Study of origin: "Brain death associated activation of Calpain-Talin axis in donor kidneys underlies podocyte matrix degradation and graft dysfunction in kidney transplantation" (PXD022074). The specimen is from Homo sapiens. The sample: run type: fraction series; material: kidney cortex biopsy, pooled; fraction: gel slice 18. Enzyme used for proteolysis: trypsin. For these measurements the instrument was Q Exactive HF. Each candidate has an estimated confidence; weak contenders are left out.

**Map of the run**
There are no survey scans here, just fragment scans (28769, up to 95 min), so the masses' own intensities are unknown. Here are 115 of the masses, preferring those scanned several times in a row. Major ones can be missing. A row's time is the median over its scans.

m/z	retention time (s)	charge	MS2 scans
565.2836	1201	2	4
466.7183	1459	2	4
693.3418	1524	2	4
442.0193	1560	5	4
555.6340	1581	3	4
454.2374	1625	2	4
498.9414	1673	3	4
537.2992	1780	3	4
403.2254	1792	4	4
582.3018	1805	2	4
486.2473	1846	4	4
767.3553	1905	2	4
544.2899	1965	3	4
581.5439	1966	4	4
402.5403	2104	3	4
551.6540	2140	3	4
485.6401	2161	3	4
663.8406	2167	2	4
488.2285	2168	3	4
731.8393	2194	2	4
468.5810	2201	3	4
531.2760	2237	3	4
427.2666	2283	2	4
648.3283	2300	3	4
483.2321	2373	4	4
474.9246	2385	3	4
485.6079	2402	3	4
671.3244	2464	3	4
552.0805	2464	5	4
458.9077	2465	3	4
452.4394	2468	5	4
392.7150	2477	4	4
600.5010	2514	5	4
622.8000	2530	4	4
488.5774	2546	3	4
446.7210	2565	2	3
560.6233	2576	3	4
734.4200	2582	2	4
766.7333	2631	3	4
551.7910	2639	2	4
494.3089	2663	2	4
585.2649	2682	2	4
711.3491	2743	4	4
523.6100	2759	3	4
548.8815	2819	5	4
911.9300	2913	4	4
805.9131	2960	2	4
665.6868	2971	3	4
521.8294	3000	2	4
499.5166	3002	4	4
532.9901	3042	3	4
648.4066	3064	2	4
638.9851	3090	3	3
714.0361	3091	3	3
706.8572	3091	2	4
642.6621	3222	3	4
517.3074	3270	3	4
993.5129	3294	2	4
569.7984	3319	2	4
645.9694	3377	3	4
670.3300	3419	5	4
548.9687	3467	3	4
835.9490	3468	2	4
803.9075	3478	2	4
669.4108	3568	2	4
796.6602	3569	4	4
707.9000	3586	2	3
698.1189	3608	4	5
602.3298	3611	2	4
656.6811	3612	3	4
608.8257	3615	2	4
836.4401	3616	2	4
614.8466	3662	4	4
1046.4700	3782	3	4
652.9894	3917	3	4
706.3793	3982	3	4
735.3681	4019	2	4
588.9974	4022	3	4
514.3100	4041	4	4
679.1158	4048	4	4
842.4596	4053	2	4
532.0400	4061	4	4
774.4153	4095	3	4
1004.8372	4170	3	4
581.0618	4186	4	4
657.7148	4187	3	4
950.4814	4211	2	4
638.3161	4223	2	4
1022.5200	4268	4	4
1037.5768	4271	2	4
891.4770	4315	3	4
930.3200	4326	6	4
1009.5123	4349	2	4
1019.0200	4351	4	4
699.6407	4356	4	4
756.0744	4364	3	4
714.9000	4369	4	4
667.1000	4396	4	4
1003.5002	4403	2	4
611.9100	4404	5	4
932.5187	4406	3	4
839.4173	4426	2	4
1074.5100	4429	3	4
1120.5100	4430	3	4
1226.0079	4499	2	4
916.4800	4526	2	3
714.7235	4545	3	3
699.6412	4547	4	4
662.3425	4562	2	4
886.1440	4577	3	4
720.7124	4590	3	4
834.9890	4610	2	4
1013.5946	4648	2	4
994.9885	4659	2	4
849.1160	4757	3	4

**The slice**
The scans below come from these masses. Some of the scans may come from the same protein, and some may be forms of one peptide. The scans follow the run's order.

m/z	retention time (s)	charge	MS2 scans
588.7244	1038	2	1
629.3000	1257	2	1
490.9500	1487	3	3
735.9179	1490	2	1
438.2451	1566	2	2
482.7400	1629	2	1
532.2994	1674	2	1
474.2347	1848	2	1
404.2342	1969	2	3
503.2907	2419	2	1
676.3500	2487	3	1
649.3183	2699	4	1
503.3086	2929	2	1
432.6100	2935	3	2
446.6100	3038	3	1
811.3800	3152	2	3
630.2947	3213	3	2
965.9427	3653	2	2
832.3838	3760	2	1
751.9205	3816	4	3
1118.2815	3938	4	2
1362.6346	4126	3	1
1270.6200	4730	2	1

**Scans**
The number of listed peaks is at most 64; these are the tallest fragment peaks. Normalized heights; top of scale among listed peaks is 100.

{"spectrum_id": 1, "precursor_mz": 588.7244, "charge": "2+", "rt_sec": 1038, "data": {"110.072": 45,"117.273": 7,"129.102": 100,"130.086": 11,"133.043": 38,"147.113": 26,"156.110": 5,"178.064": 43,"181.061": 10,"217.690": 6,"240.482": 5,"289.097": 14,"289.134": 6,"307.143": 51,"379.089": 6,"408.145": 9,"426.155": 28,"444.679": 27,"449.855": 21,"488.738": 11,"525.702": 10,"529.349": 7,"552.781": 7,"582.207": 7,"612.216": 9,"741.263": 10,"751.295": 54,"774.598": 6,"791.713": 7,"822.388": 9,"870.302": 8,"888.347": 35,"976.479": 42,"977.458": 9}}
Identified fragments:
- 110.07: immonium H
- 129.10: y1-H2O
- 130.09: y1-NH3
- 133.04: a1
- 147.11: y1
- 289.10: b2
- 289.13: y2-H2O
- 307.14: y2
- 408.15: b3-H2O
- 426.16: b3
- 444.68: y7^2
- 612.22: b5
- 741.26: b6
- 751.30: y6
- 870.30: b7
- 888.35: y7
Proposed peptide: C[Carbamidomethyl]QHGEEEC[Carbamidomethyl]K
Est. probability: 0.99

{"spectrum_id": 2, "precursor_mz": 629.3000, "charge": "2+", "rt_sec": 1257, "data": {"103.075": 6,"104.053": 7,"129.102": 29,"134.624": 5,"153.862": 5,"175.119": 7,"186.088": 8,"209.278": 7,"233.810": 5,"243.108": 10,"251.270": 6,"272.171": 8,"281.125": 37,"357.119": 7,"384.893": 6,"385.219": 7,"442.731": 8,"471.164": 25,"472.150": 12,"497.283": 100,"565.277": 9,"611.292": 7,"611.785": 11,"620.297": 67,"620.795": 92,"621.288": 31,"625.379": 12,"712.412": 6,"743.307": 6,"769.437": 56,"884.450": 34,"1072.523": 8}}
Identified fragments:
- 104.05: immonium M
- 175.12: y1
- 186.09: b2
- 243.11: b3
- 272.17: y2
- 357.12: b4-NH3
- 385.22: y8^2
- 442.73: y9^2
- 471.16: b5-H2O
- 472.15: b5-NH3
- 497.28: y5
- 565.28: y12^2
- 620.30: parent-H2O^2
- 620.80: parent-NH3^2
- 625.38: y6
- 712.41: y7
- 743.31: b8-H2O
- 769.44: y8
- 884.45: y9
- 1072.52: y11
Proposed peptide: QGGMDGSKPAGPR
Est. probability: 0.90

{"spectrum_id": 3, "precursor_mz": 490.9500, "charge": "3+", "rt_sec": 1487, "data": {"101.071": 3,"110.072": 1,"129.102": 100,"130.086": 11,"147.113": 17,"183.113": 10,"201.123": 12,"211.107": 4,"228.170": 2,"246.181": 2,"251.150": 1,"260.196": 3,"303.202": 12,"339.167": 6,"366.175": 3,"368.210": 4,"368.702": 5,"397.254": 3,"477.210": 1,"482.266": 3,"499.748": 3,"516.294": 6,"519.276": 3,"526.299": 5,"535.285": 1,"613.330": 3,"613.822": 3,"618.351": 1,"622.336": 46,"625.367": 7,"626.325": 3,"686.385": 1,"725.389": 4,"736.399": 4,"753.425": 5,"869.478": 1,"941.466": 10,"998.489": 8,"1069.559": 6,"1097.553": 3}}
Identified fragments:
- 129.10: y1-H2O
- 130.09: y1-NH3
- 147.11: y1
- 228.17: b2
- 246.18: y2
- 303.20: y3
- 516.29: y10^2
- 519.28: y5
- 613.33: b12^2
- 613.82: y12-NH3^2
- 618.35: y6
- 622.34: y12^2
- 626.33: internal-PDRTGV
- 686.39: y13^2
Proposed peptide: VKPDRTGVVTDGVK
Est. probability: 0.99
Likely interfering peptide: EVQVEHIK/2 at m/z 491.27, with y2 260.20, y3 397.25, y4 526.30, y5 625.37, y6 753.43

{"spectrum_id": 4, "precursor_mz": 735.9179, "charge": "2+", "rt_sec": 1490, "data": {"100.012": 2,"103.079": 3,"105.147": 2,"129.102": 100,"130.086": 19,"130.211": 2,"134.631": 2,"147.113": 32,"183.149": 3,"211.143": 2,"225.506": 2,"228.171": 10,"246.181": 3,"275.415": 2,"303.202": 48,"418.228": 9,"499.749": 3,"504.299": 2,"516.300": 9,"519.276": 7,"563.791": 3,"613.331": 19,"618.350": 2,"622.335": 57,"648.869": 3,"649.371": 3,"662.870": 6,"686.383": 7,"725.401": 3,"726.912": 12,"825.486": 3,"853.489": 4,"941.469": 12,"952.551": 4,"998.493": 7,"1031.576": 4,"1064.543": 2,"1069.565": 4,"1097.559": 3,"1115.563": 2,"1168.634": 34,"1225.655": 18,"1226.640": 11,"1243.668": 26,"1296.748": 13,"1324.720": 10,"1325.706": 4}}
The same neutral mass as scan 3, in a different charge state and at about the same time. The peaks in common include that scan's y1, y2, y3, y5, y6, y10^2, y12^2 and y13^2.
Identified fragments:
- 129.10: y1-H2O
- 130.09: y1-NH3
- 147.11: y1
- 211.14: b2-NH3
- 228.17: b2
- 246.18: y2
- 303.20: y3
- 418.23: y4
- 516.30: y10^2
- 519.28: y5
- 613.33: b12^2
- 618.35: y6
- 622.34: y12^2
- 662.87: b13^2
- 686.38: y13^2
- 726.91: parent-H2O^2
- 853.49: b8
- 952.55: b9
- 1031.58: y10
- 1168.63: b11
- 1225.66: b12
- 1226.64: y12-NH3
- 1243.67: y12
- 1324.72: b13
Proposed peptide: VKPDRTGVVTDGVK
Est. probability: 0.99

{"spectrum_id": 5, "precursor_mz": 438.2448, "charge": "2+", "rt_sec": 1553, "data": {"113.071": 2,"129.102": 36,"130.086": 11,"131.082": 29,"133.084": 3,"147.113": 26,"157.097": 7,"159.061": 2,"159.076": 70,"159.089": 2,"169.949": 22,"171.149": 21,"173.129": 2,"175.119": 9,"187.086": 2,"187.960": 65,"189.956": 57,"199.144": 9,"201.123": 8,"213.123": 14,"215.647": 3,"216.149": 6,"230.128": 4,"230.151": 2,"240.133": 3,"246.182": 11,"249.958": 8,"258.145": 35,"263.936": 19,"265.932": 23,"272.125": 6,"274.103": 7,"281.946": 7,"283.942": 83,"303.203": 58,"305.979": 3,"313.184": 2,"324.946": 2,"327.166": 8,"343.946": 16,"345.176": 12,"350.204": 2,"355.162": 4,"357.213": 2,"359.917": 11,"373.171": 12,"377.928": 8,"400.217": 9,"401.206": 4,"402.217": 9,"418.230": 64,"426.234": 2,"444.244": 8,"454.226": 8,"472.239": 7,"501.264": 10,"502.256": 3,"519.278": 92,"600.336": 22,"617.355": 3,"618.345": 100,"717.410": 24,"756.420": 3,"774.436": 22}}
Relative to scan 4, the neutral mass is about 595.35 Da lighter. The peaks in common include that scan's y1, y2, y3, y4, y5 and y6. Shifted by that mass: that scan's b8 to 258.15 (b3 here), b9 to 357.21 (b4 here).
Identified fragments:
- 129.10: y1-H2O
- 130.09: y1-NH3
- 131.08: a2
- 147.11: y1
- 157.10: internal-GV
- 159.08: b2
- 171.15: internal-VV-CO
- 173.13: internal-VT-CO
- 199.14: internal-VV
- 201.12: internal-VT
- 230.15: a3
- 240.13: b3-H2O
- 246.18: y2
- 258.15: b3
- 272.13: internal-DGV
- 274.10: internal-TDG
- 303.20: y3
- 350.20: y7-H2O^2
- 357.21: b4
- 373.17: internal-VTDG
- 400.22: y4-H2O
- 401.21: y4-NH3
- 418.23: y4
- 501.26: y5-H2O
- 519.28: y5
- 600.34: y6-H2O
- 618.35: y6
- 717.41: y7
- 756.42: y8-H2O
- 774.44: y8
Proposed peptide: TGVVTDGVK
Est. probability: 0.99

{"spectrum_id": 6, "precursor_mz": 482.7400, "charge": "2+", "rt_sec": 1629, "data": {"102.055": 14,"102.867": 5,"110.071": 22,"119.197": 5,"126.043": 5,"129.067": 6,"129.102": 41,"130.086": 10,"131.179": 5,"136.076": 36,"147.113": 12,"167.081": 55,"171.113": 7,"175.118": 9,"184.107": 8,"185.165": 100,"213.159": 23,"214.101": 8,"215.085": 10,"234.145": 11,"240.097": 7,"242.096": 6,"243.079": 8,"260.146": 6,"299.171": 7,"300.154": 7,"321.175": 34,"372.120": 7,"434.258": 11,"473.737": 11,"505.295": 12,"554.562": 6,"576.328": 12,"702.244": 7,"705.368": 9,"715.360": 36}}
Identified fragments:
- 102.06: immonium E
- 129.10: y1-H2O
- 130.09: y1-NH3
- 147.11: y1
- 234.15: y2
- 242.10: b2-H2O
- 243.08: b2-NH3
- 321.18: y3
- 372.12: b3-NH3
- 434.26: y4
- 473.74: parent-H2O^2
- 505.30: y5
- 576.33: y6
- 705.37: y7
Proposed peptide: QMEAALSSK
Est. probability: 0.99

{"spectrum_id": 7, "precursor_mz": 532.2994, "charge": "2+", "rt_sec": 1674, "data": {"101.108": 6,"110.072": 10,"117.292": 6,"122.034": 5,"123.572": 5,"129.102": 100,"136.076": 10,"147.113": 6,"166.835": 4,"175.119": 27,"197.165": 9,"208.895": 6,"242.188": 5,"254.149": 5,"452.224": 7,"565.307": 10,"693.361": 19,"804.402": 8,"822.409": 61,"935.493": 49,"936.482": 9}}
Identified fragments:
- 101.11: a1
- 136.08: immonium Y
- 175.12: y1
- 242.19: b2
- 452.22: y3
- 565.31: y4
- 693.36: y5
- 804.40: y6-H2O
- 822.41: y6
- 935.49: y7
Proposed peptide: KLEQLYNR
Est. probability: 0.99

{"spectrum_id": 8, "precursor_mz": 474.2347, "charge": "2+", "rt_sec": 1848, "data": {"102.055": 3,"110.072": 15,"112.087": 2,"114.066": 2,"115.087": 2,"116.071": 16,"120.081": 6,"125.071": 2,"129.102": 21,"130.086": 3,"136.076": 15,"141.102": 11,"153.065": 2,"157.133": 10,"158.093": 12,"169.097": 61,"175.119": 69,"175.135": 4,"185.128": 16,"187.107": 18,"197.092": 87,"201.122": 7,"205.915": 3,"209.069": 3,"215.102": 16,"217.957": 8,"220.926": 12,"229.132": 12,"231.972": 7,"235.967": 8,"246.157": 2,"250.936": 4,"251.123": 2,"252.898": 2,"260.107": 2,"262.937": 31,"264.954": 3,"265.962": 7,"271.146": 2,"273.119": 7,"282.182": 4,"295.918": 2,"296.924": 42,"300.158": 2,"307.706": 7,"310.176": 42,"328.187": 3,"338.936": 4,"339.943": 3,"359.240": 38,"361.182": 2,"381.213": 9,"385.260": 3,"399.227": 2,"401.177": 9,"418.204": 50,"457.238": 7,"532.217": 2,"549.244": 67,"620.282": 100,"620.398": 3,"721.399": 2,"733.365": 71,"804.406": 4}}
Identified fragments:
- 112.09: immonium R-NH3
- 116.07: a1
- 157.13: internal-AL-CO
- 158.09: y1-NH3
- 175.12: y1
- 185.13: internal-AL
- 187.11: a2
- 197.09: b2-H2O
- 215.10: b2
- 260.11: internal-AMG
- 273.12: y2-NH3
- 310.18: b3-H2O
- 328.19: b3
- 361.18: y3
- 381.21: b4-H2O
- 399.23: b4
- 401.18: y4-NH3
- 418.20: y4
- 532.22: y5-NH3
- 549.24: y5
- 620.28: y6
- 733.37: y7
- 804.41: y8
Proposed peptide: [Acetyl]-TALAMGADR
Est. probability: 0.85

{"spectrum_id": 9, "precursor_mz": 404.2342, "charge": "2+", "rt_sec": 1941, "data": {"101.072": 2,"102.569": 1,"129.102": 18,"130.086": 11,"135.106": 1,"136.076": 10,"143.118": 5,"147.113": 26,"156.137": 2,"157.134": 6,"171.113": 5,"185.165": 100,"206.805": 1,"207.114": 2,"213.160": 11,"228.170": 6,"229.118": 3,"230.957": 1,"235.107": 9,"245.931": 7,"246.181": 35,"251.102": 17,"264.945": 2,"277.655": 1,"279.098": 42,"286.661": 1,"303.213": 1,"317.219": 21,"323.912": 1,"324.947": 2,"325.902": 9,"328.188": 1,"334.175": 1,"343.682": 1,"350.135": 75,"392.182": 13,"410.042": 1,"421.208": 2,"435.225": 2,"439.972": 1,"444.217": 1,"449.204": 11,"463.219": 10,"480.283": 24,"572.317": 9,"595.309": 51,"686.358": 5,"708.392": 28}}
Identified fragments:
- 129.10: y1-H2O
- 130.09: y1-NH3
- 136.08: immonium Y
- 143.12: internal-AV-CO
- 147.11: y1
- 171.11: internal-AV
- 185.17: a2
- 207.11: internal-YA-CO
- 213.16: b2
- 228.17: y2-H2O
- 229.12: internal-ID
- 235.11: internal-YA
- 246.18: y2
- 251.10: internal-DY-CO
- 279.10: internal-DY
- 317.22: y3
- 328.19: b3
- 334.18: internal-YAV
- 350.14: internal-DYA
- 392.18: internal-IDY
- 449.20: internal-DYAV
- 463.22: internal-IDYA
- 480.28: y4
- 595.31: y5
- 708.39: y6
Proposed peptide: VIDYAVK
Est. probability: 0.99

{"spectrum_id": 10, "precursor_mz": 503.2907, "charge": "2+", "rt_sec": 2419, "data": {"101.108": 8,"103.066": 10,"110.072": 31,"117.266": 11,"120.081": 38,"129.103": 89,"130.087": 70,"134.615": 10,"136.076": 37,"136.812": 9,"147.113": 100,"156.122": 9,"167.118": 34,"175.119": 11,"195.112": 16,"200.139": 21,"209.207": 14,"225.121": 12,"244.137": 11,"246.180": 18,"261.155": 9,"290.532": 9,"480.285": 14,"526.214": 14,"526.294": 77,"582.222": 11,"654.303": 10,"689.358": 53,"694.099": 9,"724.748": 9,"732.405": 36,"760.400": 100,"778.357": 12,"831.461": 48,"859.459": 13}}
Against scan 9, this peptide measures about 198.11 Da heavier. The peaks in common include that scan's y1, y2 and y4. Shifted by that mass: that scan's b3 to 526.29 (b4 here).
Identified fragments:
- 101.11: immonium K
- 129.10: y1-H2O
- 130.09: y1-NH3
- 136.08: immonium Y
- 147.11: y1
- 246.18: y2
- 480.29: y4
- 526.29: b4
- 689.36: b5
- 732.41: a6
- 760.40: b6
- 859.46: b7
Proposed peptide: [Acetyl]-RVIDYAVK
Est. probability: 0.75

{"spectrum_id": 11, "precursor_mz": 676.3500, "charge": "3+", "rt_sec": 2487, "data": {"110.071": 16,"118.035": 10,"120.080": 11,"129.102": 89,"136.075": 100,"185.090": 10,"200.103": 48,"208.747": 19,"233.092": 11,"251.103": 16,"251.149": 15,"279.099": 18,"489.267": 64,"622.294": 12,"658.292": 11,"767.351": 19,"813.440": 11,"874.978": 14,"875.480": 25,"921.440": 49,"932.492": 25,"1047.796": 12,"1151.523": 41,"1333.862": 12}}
Identified fragments:
- 129.10: y1-H2O
- 136.08: immonium Y
- 251.10: a2
- 279.10: b2
- 489.27: y5
- 767.35: y7
- 874.98: y16^2
- 875.48: y16^2 13C
- 932.49: b8
Proposed peptide: YDSSLRPLSIKYDPSSAK
Est. probability: 0.60

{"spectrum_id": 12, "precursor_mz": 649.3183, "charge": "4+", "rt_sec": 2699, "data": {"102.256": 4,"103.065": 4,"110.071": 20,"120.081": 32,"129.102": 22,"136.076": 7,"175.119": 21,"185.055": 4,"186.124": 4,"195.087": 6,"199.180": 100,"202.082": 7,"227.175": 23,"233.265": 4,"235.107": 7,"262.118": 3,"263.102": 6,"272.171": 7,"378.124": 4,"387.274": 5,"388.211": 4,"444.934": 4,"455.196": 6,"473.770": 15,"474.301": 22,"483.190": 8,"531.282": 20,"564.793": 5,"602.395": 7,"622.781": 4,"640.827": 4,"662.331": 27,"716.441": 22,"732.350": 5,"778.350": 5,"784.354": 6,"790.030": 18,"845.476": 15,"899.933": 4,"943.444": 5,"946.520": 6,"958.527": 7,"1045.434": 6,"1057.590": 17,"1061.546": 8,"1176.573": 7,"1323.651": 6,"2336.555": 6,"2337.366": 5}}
Identified fragments:
- 110.07: immonium H
- 120.08: immonium F
- 175.12: y1
- 195.09: internal-GH
- 199.18: a2
- 202.08: internal-SN
- 227.18: b2
- 235.11: internal-SF
- 262.12: internal-FN
- 263.10: internal-DF
- 387.27: y3
- 473.77: y8^2
- 474.30: y4
- 531.28: y9^2
- 602.40: y5
- 662.33: y11^2
- 716.44: y6
- 790.03: y21^3
- 845.48: y7
- 899.93: y15^2
- 943.44: y16^2
- 946.52: y8
- 1061.55: y9
- 1176.57: y10
- 1323.65: y11
Proposed peptide: IISNSGHSFNVDFDDTENKSVLR
Est. probability: 0.99

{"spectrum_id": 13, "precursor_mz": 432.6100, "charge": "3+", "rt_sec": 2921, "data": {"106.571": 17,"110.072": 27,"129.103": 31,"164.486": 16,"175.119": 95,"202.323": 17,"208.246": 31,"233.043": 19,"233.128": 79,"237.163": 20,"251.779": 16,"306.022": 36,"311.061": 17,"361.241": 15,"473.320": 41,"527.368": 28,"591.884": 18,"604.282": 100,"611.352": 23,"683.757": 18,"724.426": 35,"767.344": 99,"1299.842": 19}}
Identified fragments:
- 175.12: y1
- 237.16: y4^2
- 473.32: y4
- 527.37: y9^2
- 591.88: y10^2
- 611.35: b5
- 724.43: b6
Proposed peptide: [Acetyl]-AELRVLVAVKR
Est. probability: 0.99

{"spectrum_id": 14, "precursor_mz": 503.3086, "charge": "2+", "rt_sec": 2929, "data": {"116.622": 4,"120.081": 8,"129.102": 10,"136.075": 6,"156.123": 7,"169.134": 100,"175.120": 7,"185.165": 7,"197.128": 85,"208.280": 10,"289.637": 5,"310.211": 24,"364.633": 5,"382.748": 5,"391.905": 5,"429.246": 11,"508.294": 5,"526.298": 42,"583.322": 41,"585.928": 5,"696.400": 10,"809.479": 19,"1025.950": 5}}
Identified fragments: no assignments
Proposed peptide: no reliable match

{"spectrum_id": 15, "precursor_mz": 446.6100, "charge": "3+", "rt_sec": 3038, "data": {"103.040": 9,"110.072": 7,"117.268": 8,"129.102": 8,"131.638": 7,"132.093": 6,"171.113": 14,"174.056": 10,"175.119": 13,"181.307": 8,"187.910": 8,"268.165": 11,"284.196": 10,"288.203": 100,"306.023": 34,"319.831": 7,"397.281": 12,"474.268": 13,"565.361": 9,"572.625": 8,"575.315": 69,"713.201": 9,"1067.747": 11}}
Identified fragments:
- 171.11: internal-AV
- 175.12: y1
- 268.17: internal-PAV
- 284.20: b2
- 288.20: y2
- 397.28: b3
- 474.27: y4
- 575.32: y5
Proposed peptide: [Acetyl]-LKLPAVVTADLR
Est. probability: 0.85

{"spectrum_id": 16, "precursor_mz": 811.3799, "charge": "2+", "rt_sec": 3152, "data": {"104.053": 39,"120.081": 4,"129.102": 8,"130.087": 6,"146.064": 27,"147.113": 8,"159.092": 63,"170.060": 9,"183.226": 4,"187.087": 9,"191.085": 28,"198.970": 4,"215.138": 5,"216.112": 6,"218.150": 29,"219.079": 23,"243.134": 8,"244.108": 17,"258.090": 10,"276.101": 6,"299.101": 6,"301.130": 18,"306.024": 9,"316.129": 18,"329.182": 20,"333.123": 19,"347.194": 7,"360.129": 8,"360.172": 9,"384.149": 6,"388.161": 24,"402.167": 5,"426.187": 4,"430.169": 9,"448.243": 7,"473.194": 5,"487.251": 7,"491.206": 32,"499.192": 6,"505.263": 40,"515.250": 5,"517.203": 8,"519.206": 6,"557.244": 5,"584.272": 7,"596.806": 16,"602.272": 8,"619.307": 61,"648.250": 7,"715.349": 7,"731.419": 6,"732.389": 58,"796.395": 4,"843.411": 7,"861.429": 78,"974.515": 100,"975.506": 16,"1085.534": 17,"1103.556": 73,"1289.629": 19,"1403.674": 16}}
Identified fragments:
- 104.05: immonium M
- 129.10: y1-H2O
- 130.09: y1-NH3
- 147.11: y1
- 159.09: immonium W
- 191.09: a2
- 215.14: internal-EL-CO
- 216.11: internal-GW-CO
- 218.15: y2
- 219.08: b2
- 243.13: internal-EL
- 244.11: internal-GW
- 258.09: b3-H2O
- 276.10: b3
- 301.13: internal-GGW
- 316.13: internal-WE
- 329.18: y3-H2O
- 333.12: b4
- 347.19: y3
- 388.16: internal-SGGW
- 430.17: internal-GGWE
- 448.24: y4
- 487.25: y5-H2O
- 491.21: a5
- 505.26: y5
- 519.21: b5
- 602.27: y6-NH3
- 619.31: y6
- 648.25: b6
- 732.39: y7
- 843.41: y8-H2O
- 861.43: y8
- 974.52: y9
- 1085.53: y10-H2O
- 1103.56: y10
- 1289.63: y11
- 1403.67: y13
Proposed peptide: MSGGWELELNGTEAK
Est. probability: 0.99

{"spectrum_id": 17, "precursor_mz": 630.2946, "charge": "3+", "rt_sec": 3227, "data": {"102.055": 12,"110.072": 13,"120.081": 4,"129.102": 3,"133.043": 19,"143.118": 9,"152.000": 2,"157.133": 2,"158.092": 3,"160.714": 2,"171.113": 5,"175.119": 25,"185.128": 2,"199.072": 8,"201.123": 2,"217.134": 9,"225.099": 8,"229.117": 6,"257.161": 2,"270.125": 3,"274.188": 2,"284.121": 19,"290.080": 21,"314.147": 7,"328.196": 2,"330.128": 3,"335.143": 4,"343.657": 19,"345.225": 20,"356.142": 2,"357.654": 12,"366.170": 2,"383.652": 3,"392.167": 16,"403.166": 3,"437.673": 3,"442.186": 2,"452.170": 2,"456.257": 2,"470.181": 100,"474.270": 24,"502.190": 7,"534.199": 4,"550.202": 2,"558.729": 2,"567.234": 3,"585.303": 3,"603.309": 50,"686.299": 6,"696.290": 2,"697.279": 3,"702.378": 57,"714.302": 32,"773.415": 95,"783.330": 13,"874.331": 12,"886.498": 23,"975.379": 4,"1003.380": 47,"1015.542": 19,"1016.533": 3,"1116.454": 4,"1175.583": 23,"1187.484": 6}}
Identified fragments:
- 102.06: immonium E
- 110.07: immonium H
- 120.08: immonium F
- 133.04: immonium C(cam)
- 143.12: internal-AV-CO
- 157.13: internal-IA-CO
- 158.09: y1-NH3
- 171.11: internal-AV
- 175.12: y1
- 185.13: internal-IA
- 201.12: internal-VE-CO
- 225.10: b2
- 229.12: internal-VE
- 257.16: y2-NH3
- 274.19: y2
- 284.12: b5^2
- 290.08: internal-C[Carbamidomethyl]E
- 328.20: y3-NH3
- 330.13: internal-EEA
- 345.23: y3
- 356.14: b3
- 357.65: b6^2
- 403.17: internal-C[Carbamidomethyl]EI
- 437.67: b7^2
- 442.19: a4
- 452.17: b4-H2O
- 456.26: y4-H2O
- 470.18: b4
- 474.27: y4
- 502.19: b8^2
- 534.20: internal-PFC[Carbamidomethyl]E
- 550.20: b5-NH3
- 558.73: b9^2
- 567.23: b5
- 585.30: y5-H2O
- 603.31: y5
- 696.29: b6-H2O
- 697.28: b6-NH3
- 702.38: y6
- 714.30: b6
- 773.42: y7
- 874.33: b7
- 886.50: y8
- 975.38: a8
- 1003.38: b8
- 1015.54: y9
- 1116.45: b9
Proposed peptide: HSMNPFC[Carbamidomethyl]EIAVEEAVR
Est. probability: 0.99

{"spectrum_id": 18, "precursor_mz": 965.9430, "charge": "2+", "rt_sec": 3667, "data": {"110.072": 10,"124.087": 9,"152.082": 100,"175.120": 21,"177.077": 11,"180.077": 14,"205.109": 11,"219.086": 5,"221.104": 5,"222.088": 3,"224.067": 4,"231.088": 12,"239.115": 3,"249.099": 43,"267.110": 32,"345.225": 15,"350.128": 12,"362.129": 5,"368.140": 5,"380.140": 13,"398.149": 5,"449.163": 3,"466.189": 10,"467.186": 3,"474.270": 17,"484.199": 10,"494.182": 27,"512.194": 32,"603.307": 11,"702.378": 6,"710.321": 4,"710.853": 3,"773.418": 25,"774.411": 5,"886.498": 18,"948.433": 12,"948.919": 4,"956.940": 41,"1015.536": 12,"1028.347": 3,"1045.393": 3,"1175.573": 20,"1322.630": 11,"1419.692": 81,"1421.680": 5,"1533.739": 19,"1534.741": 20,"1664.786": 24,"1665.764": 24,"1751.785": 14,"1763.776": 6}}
Against scan 17, this peptide measures about 42.01 Da heavier. Recurring here: that scan's y1, y3, y4, y5, y6, y7, y8 and y9. Moved by the same mass: that scan's b2 to 267.11, b3 to 398.15, b4 to 512.19, b8 to 1045.39.
Identified fragments:
- 110.07: immonium H
- 152.08: a1
- 175.12: y1
- 180.08: b1
- 239.12: a2
- 249.10: b2-H2O
- 267.11: b2
- 345.23: y3
- 380.14: b3-H2O
- 398.15: b3
- 474.27: y4
- 484.20: a4
- 494.18: b4-H2O
- 512.19: b4
- 603.31: y5
- 702.38: y6
- 773.42: y7
- 886.50: y8
- 956.94: parent-H2O^2
- 1015.54: y9
- 1028.35: b8-NH3
- 1045.39: b8
- 1175.57: y10
- 1322.63: y11
- 1419.69: y12
- 1533.74: y13
- 1534.74: y13 13C
- 1664.79: y14
- 1751.79: y15
Proposed peptide: [Acetyl]-HSMNPFC[Carbamidomethyl]EIAVEEAVR
Est. probability: 0.90

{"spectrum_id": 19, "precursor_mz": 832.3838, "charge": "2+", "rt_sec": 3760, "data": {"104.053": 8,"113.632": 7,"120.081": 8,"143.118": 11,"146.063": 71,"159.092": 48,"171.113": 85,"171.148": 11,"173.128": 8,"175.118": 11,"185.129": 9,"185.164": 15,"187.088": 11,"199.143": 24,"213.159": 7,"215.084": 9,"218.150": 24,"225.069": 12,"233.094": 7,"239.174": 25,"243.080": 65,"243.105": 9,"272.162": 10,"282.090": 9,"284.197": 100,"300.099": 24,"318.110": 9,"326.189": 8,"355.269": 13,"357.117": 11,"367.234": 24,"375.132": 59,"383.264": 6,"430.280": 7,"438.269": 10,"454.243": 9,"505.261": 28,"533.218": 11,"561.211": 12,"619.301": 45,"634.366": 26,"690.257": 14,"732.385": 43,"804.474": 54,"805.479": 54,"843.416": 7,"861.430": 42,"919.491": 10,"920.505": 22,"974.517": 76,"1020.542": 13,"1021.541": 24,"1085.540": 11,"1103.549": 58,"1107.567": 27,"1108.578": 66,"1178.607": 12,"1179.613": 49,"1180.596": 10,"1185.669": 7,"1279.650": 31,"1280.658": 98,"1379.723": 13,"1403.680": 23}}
Relative to scan 16, this peptide measures about 42.01 Da heavier. Shared peaks include scan 16's y2, y5, y6, y7, y8, y9, y10 and y13. Moved by the same mass: scan 16's b3 to 318.11, b4 to 375.13, b5 to 561.21, b6 to 690.26.
Identified fragments:
- 104.05: immonium M
- 146.06: a1
- 159.09: immonium W
- 218.15: y2
- 233.09: a2
- 243.08: b2-H2O
- 300.10: b3-H2O
- 318.11: b3
- 357.12: b4-H2O
- 375.13: b4
- 505.26: y5
- 533.22: a5
- 561.21: b5
- 619.30: y6
- 690.26: b6
- 732.39: y7
- 843.42: y8-H2O
- 861.43: y8
- 974.52: y9
- 1085.54: y10-H2O
- 1103.55: y10
- 1403.68: y13
Proposed peptide: [Delta:H(2)C(2)]-M[Oxidation]SGGWELELNGTEAK
Est. probability: 0.85

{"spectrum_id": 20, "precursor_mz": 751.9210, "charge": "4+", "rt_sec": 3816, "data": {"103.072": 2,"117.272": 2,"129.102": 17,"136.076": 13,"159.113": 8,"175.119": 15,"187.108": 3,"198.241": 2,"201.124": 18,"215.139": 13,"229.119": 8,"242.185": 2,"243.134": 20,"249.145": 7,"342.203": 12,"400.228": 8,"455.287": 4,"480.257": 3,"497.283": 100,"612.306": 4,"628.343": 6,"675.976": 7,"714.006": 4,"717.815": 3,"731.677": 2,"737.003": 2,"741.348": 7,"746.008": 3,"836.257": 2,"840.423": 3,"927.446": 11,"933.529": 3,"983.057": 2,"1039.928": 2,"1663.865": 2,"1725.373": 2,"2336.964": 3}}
Identified fragments:
- 159.11: internal-SV-CO
- 175.12: y1
- 187.11: internal-SV
- 201.12: internal-LS
- 215.14: a2
- 229.12: internal-EV
- 242.19: internal-IK
- 243.13: b2
- 249.15: y4^2
- 342.20: b3
- 400.23: y3
- 455.29: b4
- 480.26: y4-NH3
- 497.28: y4
- 612.31: y5
- 741.35: y6
- 840.42: y7
- 927.45: y8
- 933.53: b18^2
- 983.06: b19^2
Proposed peptide: IEVIKPGDLGVDLTSKLSVISVEDPPQR
Est. probability: 0.90

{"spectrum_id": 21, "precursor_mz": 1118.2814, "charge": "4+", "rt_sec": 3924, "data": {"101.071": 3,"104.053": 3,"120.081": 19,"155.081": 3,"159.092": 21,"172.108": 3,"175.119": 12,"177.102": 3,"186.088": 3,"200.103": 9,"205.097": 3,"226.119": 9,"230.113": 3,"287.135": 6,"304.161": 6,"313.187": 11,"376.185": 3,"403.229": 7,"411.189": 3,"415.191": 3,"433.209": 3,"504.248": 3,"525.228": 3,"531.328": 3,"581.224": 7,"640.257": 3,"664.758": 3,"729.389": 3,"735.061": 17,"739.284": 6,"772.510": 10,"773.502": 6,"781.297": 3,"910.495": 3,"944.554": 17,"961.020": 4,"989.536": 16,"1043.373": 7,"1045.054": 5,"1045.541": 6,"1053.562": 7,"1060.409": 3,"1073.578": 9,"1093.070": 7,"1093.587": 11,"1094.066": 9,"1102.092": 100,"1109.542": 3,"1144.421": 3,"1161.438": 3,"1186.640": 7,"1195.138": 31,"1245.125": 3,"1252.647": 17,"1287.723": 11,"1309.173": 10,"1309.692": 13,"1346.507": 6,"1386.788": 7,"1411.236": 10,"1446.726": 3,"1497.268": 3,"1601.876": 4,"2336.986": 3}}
Identified fragments:
- 101.07: a1
- 104.05: immonium M
- 120.08: immonium F
- 159.09: immonium W
- 172.11: a2
- 175.12: y1
- 177.10: internal-GF-CO
- 186.09: internal-GQ
- 200.10: b2
- 205.10: internal-GF
- 226.12: internal-PQ
- 230.11: internal-QT
- 287.14: y2-NH3
- 304.16: y2
- 313.19: b3
- 376.19: internal-FLD
- 403.23: y3
- 411.19: b4-NH3
- 415.19: internal-QTGQ
- 433.21: internal-GFLD
- 525.23: b5-H2O
- 531.33: y4
- 640.26: b6-H2O
- 735.06: y20^3
- 772.51: y6
- 910.50: y16^2
- 944.55: y8
- 961.02: y17^2
- 989.54: y18^2
- 1043.37: b9-NH3
- 1045.05: y19-NH3^2
- 1053.56: y19^2
- 1060.41: b9
- 1073.58: y9
- 1093.07: y20-H2O^2
- 1093.59: y20-NH3^2
- 1102.09: y20^2
- 1144.42: b10-NH3
- 1161.44: b10
- 1195.14: y21^2
- 1252.65: y22^2
- 1287.72: y11
- 1309.17: y23^2
- 1346.51: b12
- 1386.79: y12
- 1411.24: y25^2
- 1446.73: y26^2
- 1497.27: y27^2
- 1601.88: y14
Proposed peptide: QAIDDDC[Carbamidomethyl]NQTGQMTAGFLDWPQGTFASQVTLEGDKLKVER
Est. probability: 0.99

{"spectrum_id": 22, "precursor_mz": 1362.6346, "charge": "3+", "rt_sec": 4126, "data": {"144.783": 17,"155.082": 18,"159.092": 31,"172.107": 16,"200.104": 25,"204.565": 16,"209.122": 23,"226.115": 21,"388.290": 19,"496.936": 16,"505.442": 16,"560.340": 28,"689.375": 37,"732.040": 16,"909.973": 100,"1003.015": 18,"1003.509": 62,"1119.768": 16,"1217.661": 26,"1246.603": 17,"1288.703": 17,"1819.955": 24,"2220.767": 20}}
Compared with scan 21, this peptide measures about 384.21 Da lighter. The peaks in common include that scan's b2. Moved by the same mass, divided by the ion's charge: scan 21's y6 to 388.29 (y3 here), y8 to 560.34 (y5 here), y9 to 689.38 (y6 here), y14 to 1217.66 (y11 here), y20^2 to 909.97 (y17^2 here).
Identified fragments:
- 159.09: immonium W
- 172.11: a2
- 200.10: b2
- 226.12: internal-PQ
- 388.29: y3
- 560.34: y5
- 689.38: y6
- 909.97: y17^2
- 1003.02: y18^2
- 1217.66: y11
- 1288.70: y12
Proposed peptide: QAIDDDC[Carbamidomethyl]NQTGQMTAGFLDWPQGTFASQVTLEGDKLK
Est. probability: 0.60

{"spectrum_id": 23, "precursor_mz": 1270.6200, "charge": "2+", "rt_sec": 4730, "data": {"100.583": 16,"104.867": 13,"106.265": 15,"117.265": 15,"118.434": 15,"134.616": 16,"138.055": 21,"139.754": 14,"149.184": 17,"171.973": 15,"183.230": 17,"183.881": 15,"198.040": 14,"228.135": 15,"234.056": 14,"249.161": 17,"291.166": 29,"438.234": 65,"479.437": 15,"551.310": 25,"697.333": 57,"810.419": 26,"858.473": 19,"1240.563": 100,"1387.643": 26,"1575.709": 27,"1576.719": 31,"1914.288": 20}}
Identified fragments:
- 249.16: a2
- 291.17: y3
- 438.23: y4
- 697.33: y7
- 810.42: y8
- 1240.56: y12
- 1387.64: y13
- 1575.71: y15
- 1576.72: y15 13C
Proposed peptide: LYTTSLATLTSFPDSMLGAMFSGK as its M+1 isotope
Est. probability: 0.90

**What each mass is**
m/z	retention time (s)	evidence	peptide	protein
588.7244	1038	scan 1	C[Carbamidomethyl]QHGEEEC[Carbamidomethyl]K	IFI30
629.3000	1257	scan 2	QGGMDGSKPAGPR	ASB9
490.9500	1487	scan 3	VKPDRTGVVTDGVK	ETFB
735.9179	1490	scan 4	VKPDRTGVVTDGVK	ETFB
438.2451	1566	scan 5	TGVVTDGVK	ETFB
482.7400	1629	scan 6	QMEAALSSK	MSRA
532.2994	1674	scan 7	KLEQLYNR	DCUN1D1
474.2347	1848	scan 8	[Acetyl]-TALAMGADR	ETFB
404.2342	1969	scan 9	VIDYAVK	ETFB
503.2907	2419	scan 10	[Acetyl]-RVIDYAVK (uncertain)	ETFB, if the peptide is right
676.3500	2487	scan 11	YDSSLRPLSIKYDPSSAK (uncertain)	CA13, if the peptide is right
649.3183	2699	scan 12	IISNSGHSFNVDFDDTENKSVLR	CA13
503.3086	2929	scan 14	not assigned	-
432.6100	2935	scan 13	[Acetyl]-AELRVLVAVKR	ETFB
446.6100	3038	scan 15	[Acetyl]-LKLPAVVTADLR	ETFB
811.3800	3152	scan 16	MSGGWELELNGTEAK	C1QBP
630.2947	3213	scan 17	HSMNPFC[Carbamidomethyl]EIAVEEAVR	ETFB
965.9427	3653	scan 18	[Acetyl]-HSMNPFC[Carbamidomethyl]EIAVEEAVR	ETFB
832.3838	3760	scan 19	[Delta:H(2)C(2)]-M[Oxidation]SGGWELELNGTEAK	C1QBP
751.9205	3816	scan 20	IEVIKPGDLGVDLTSKLSVISVEDPPQR	ETFB
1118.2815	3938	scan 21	QAIDDDC[Carbamidomethyl]NQTGQMTAGFLDWPQGTFASQVTLEGDKLKVER	ETFB
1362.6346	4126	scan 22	QAIDDDC[Carbamidomethyl]NQTGQMTAGFLDWPQGTFASQVTLEGDKLK (uncertain)	ETFB, if the peptide is right
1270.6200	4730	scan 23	LYTTSLATLTSFPDSMLGAMFSGK as its M+1 isotope	KCTD21

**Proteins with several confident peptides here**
- Scans 3, 4, 5, 8, 9, 13, 15, 17, 18, 20 and 21: 9 peptides of Electron transfer flavoprotein subunit beta (ETFB, P38117). These scans cover residues 2-19, 22-51, 77-85, 125-164, 175-186 and 206-233 of its 255 residues. Scans 10 and 22 may belong here too.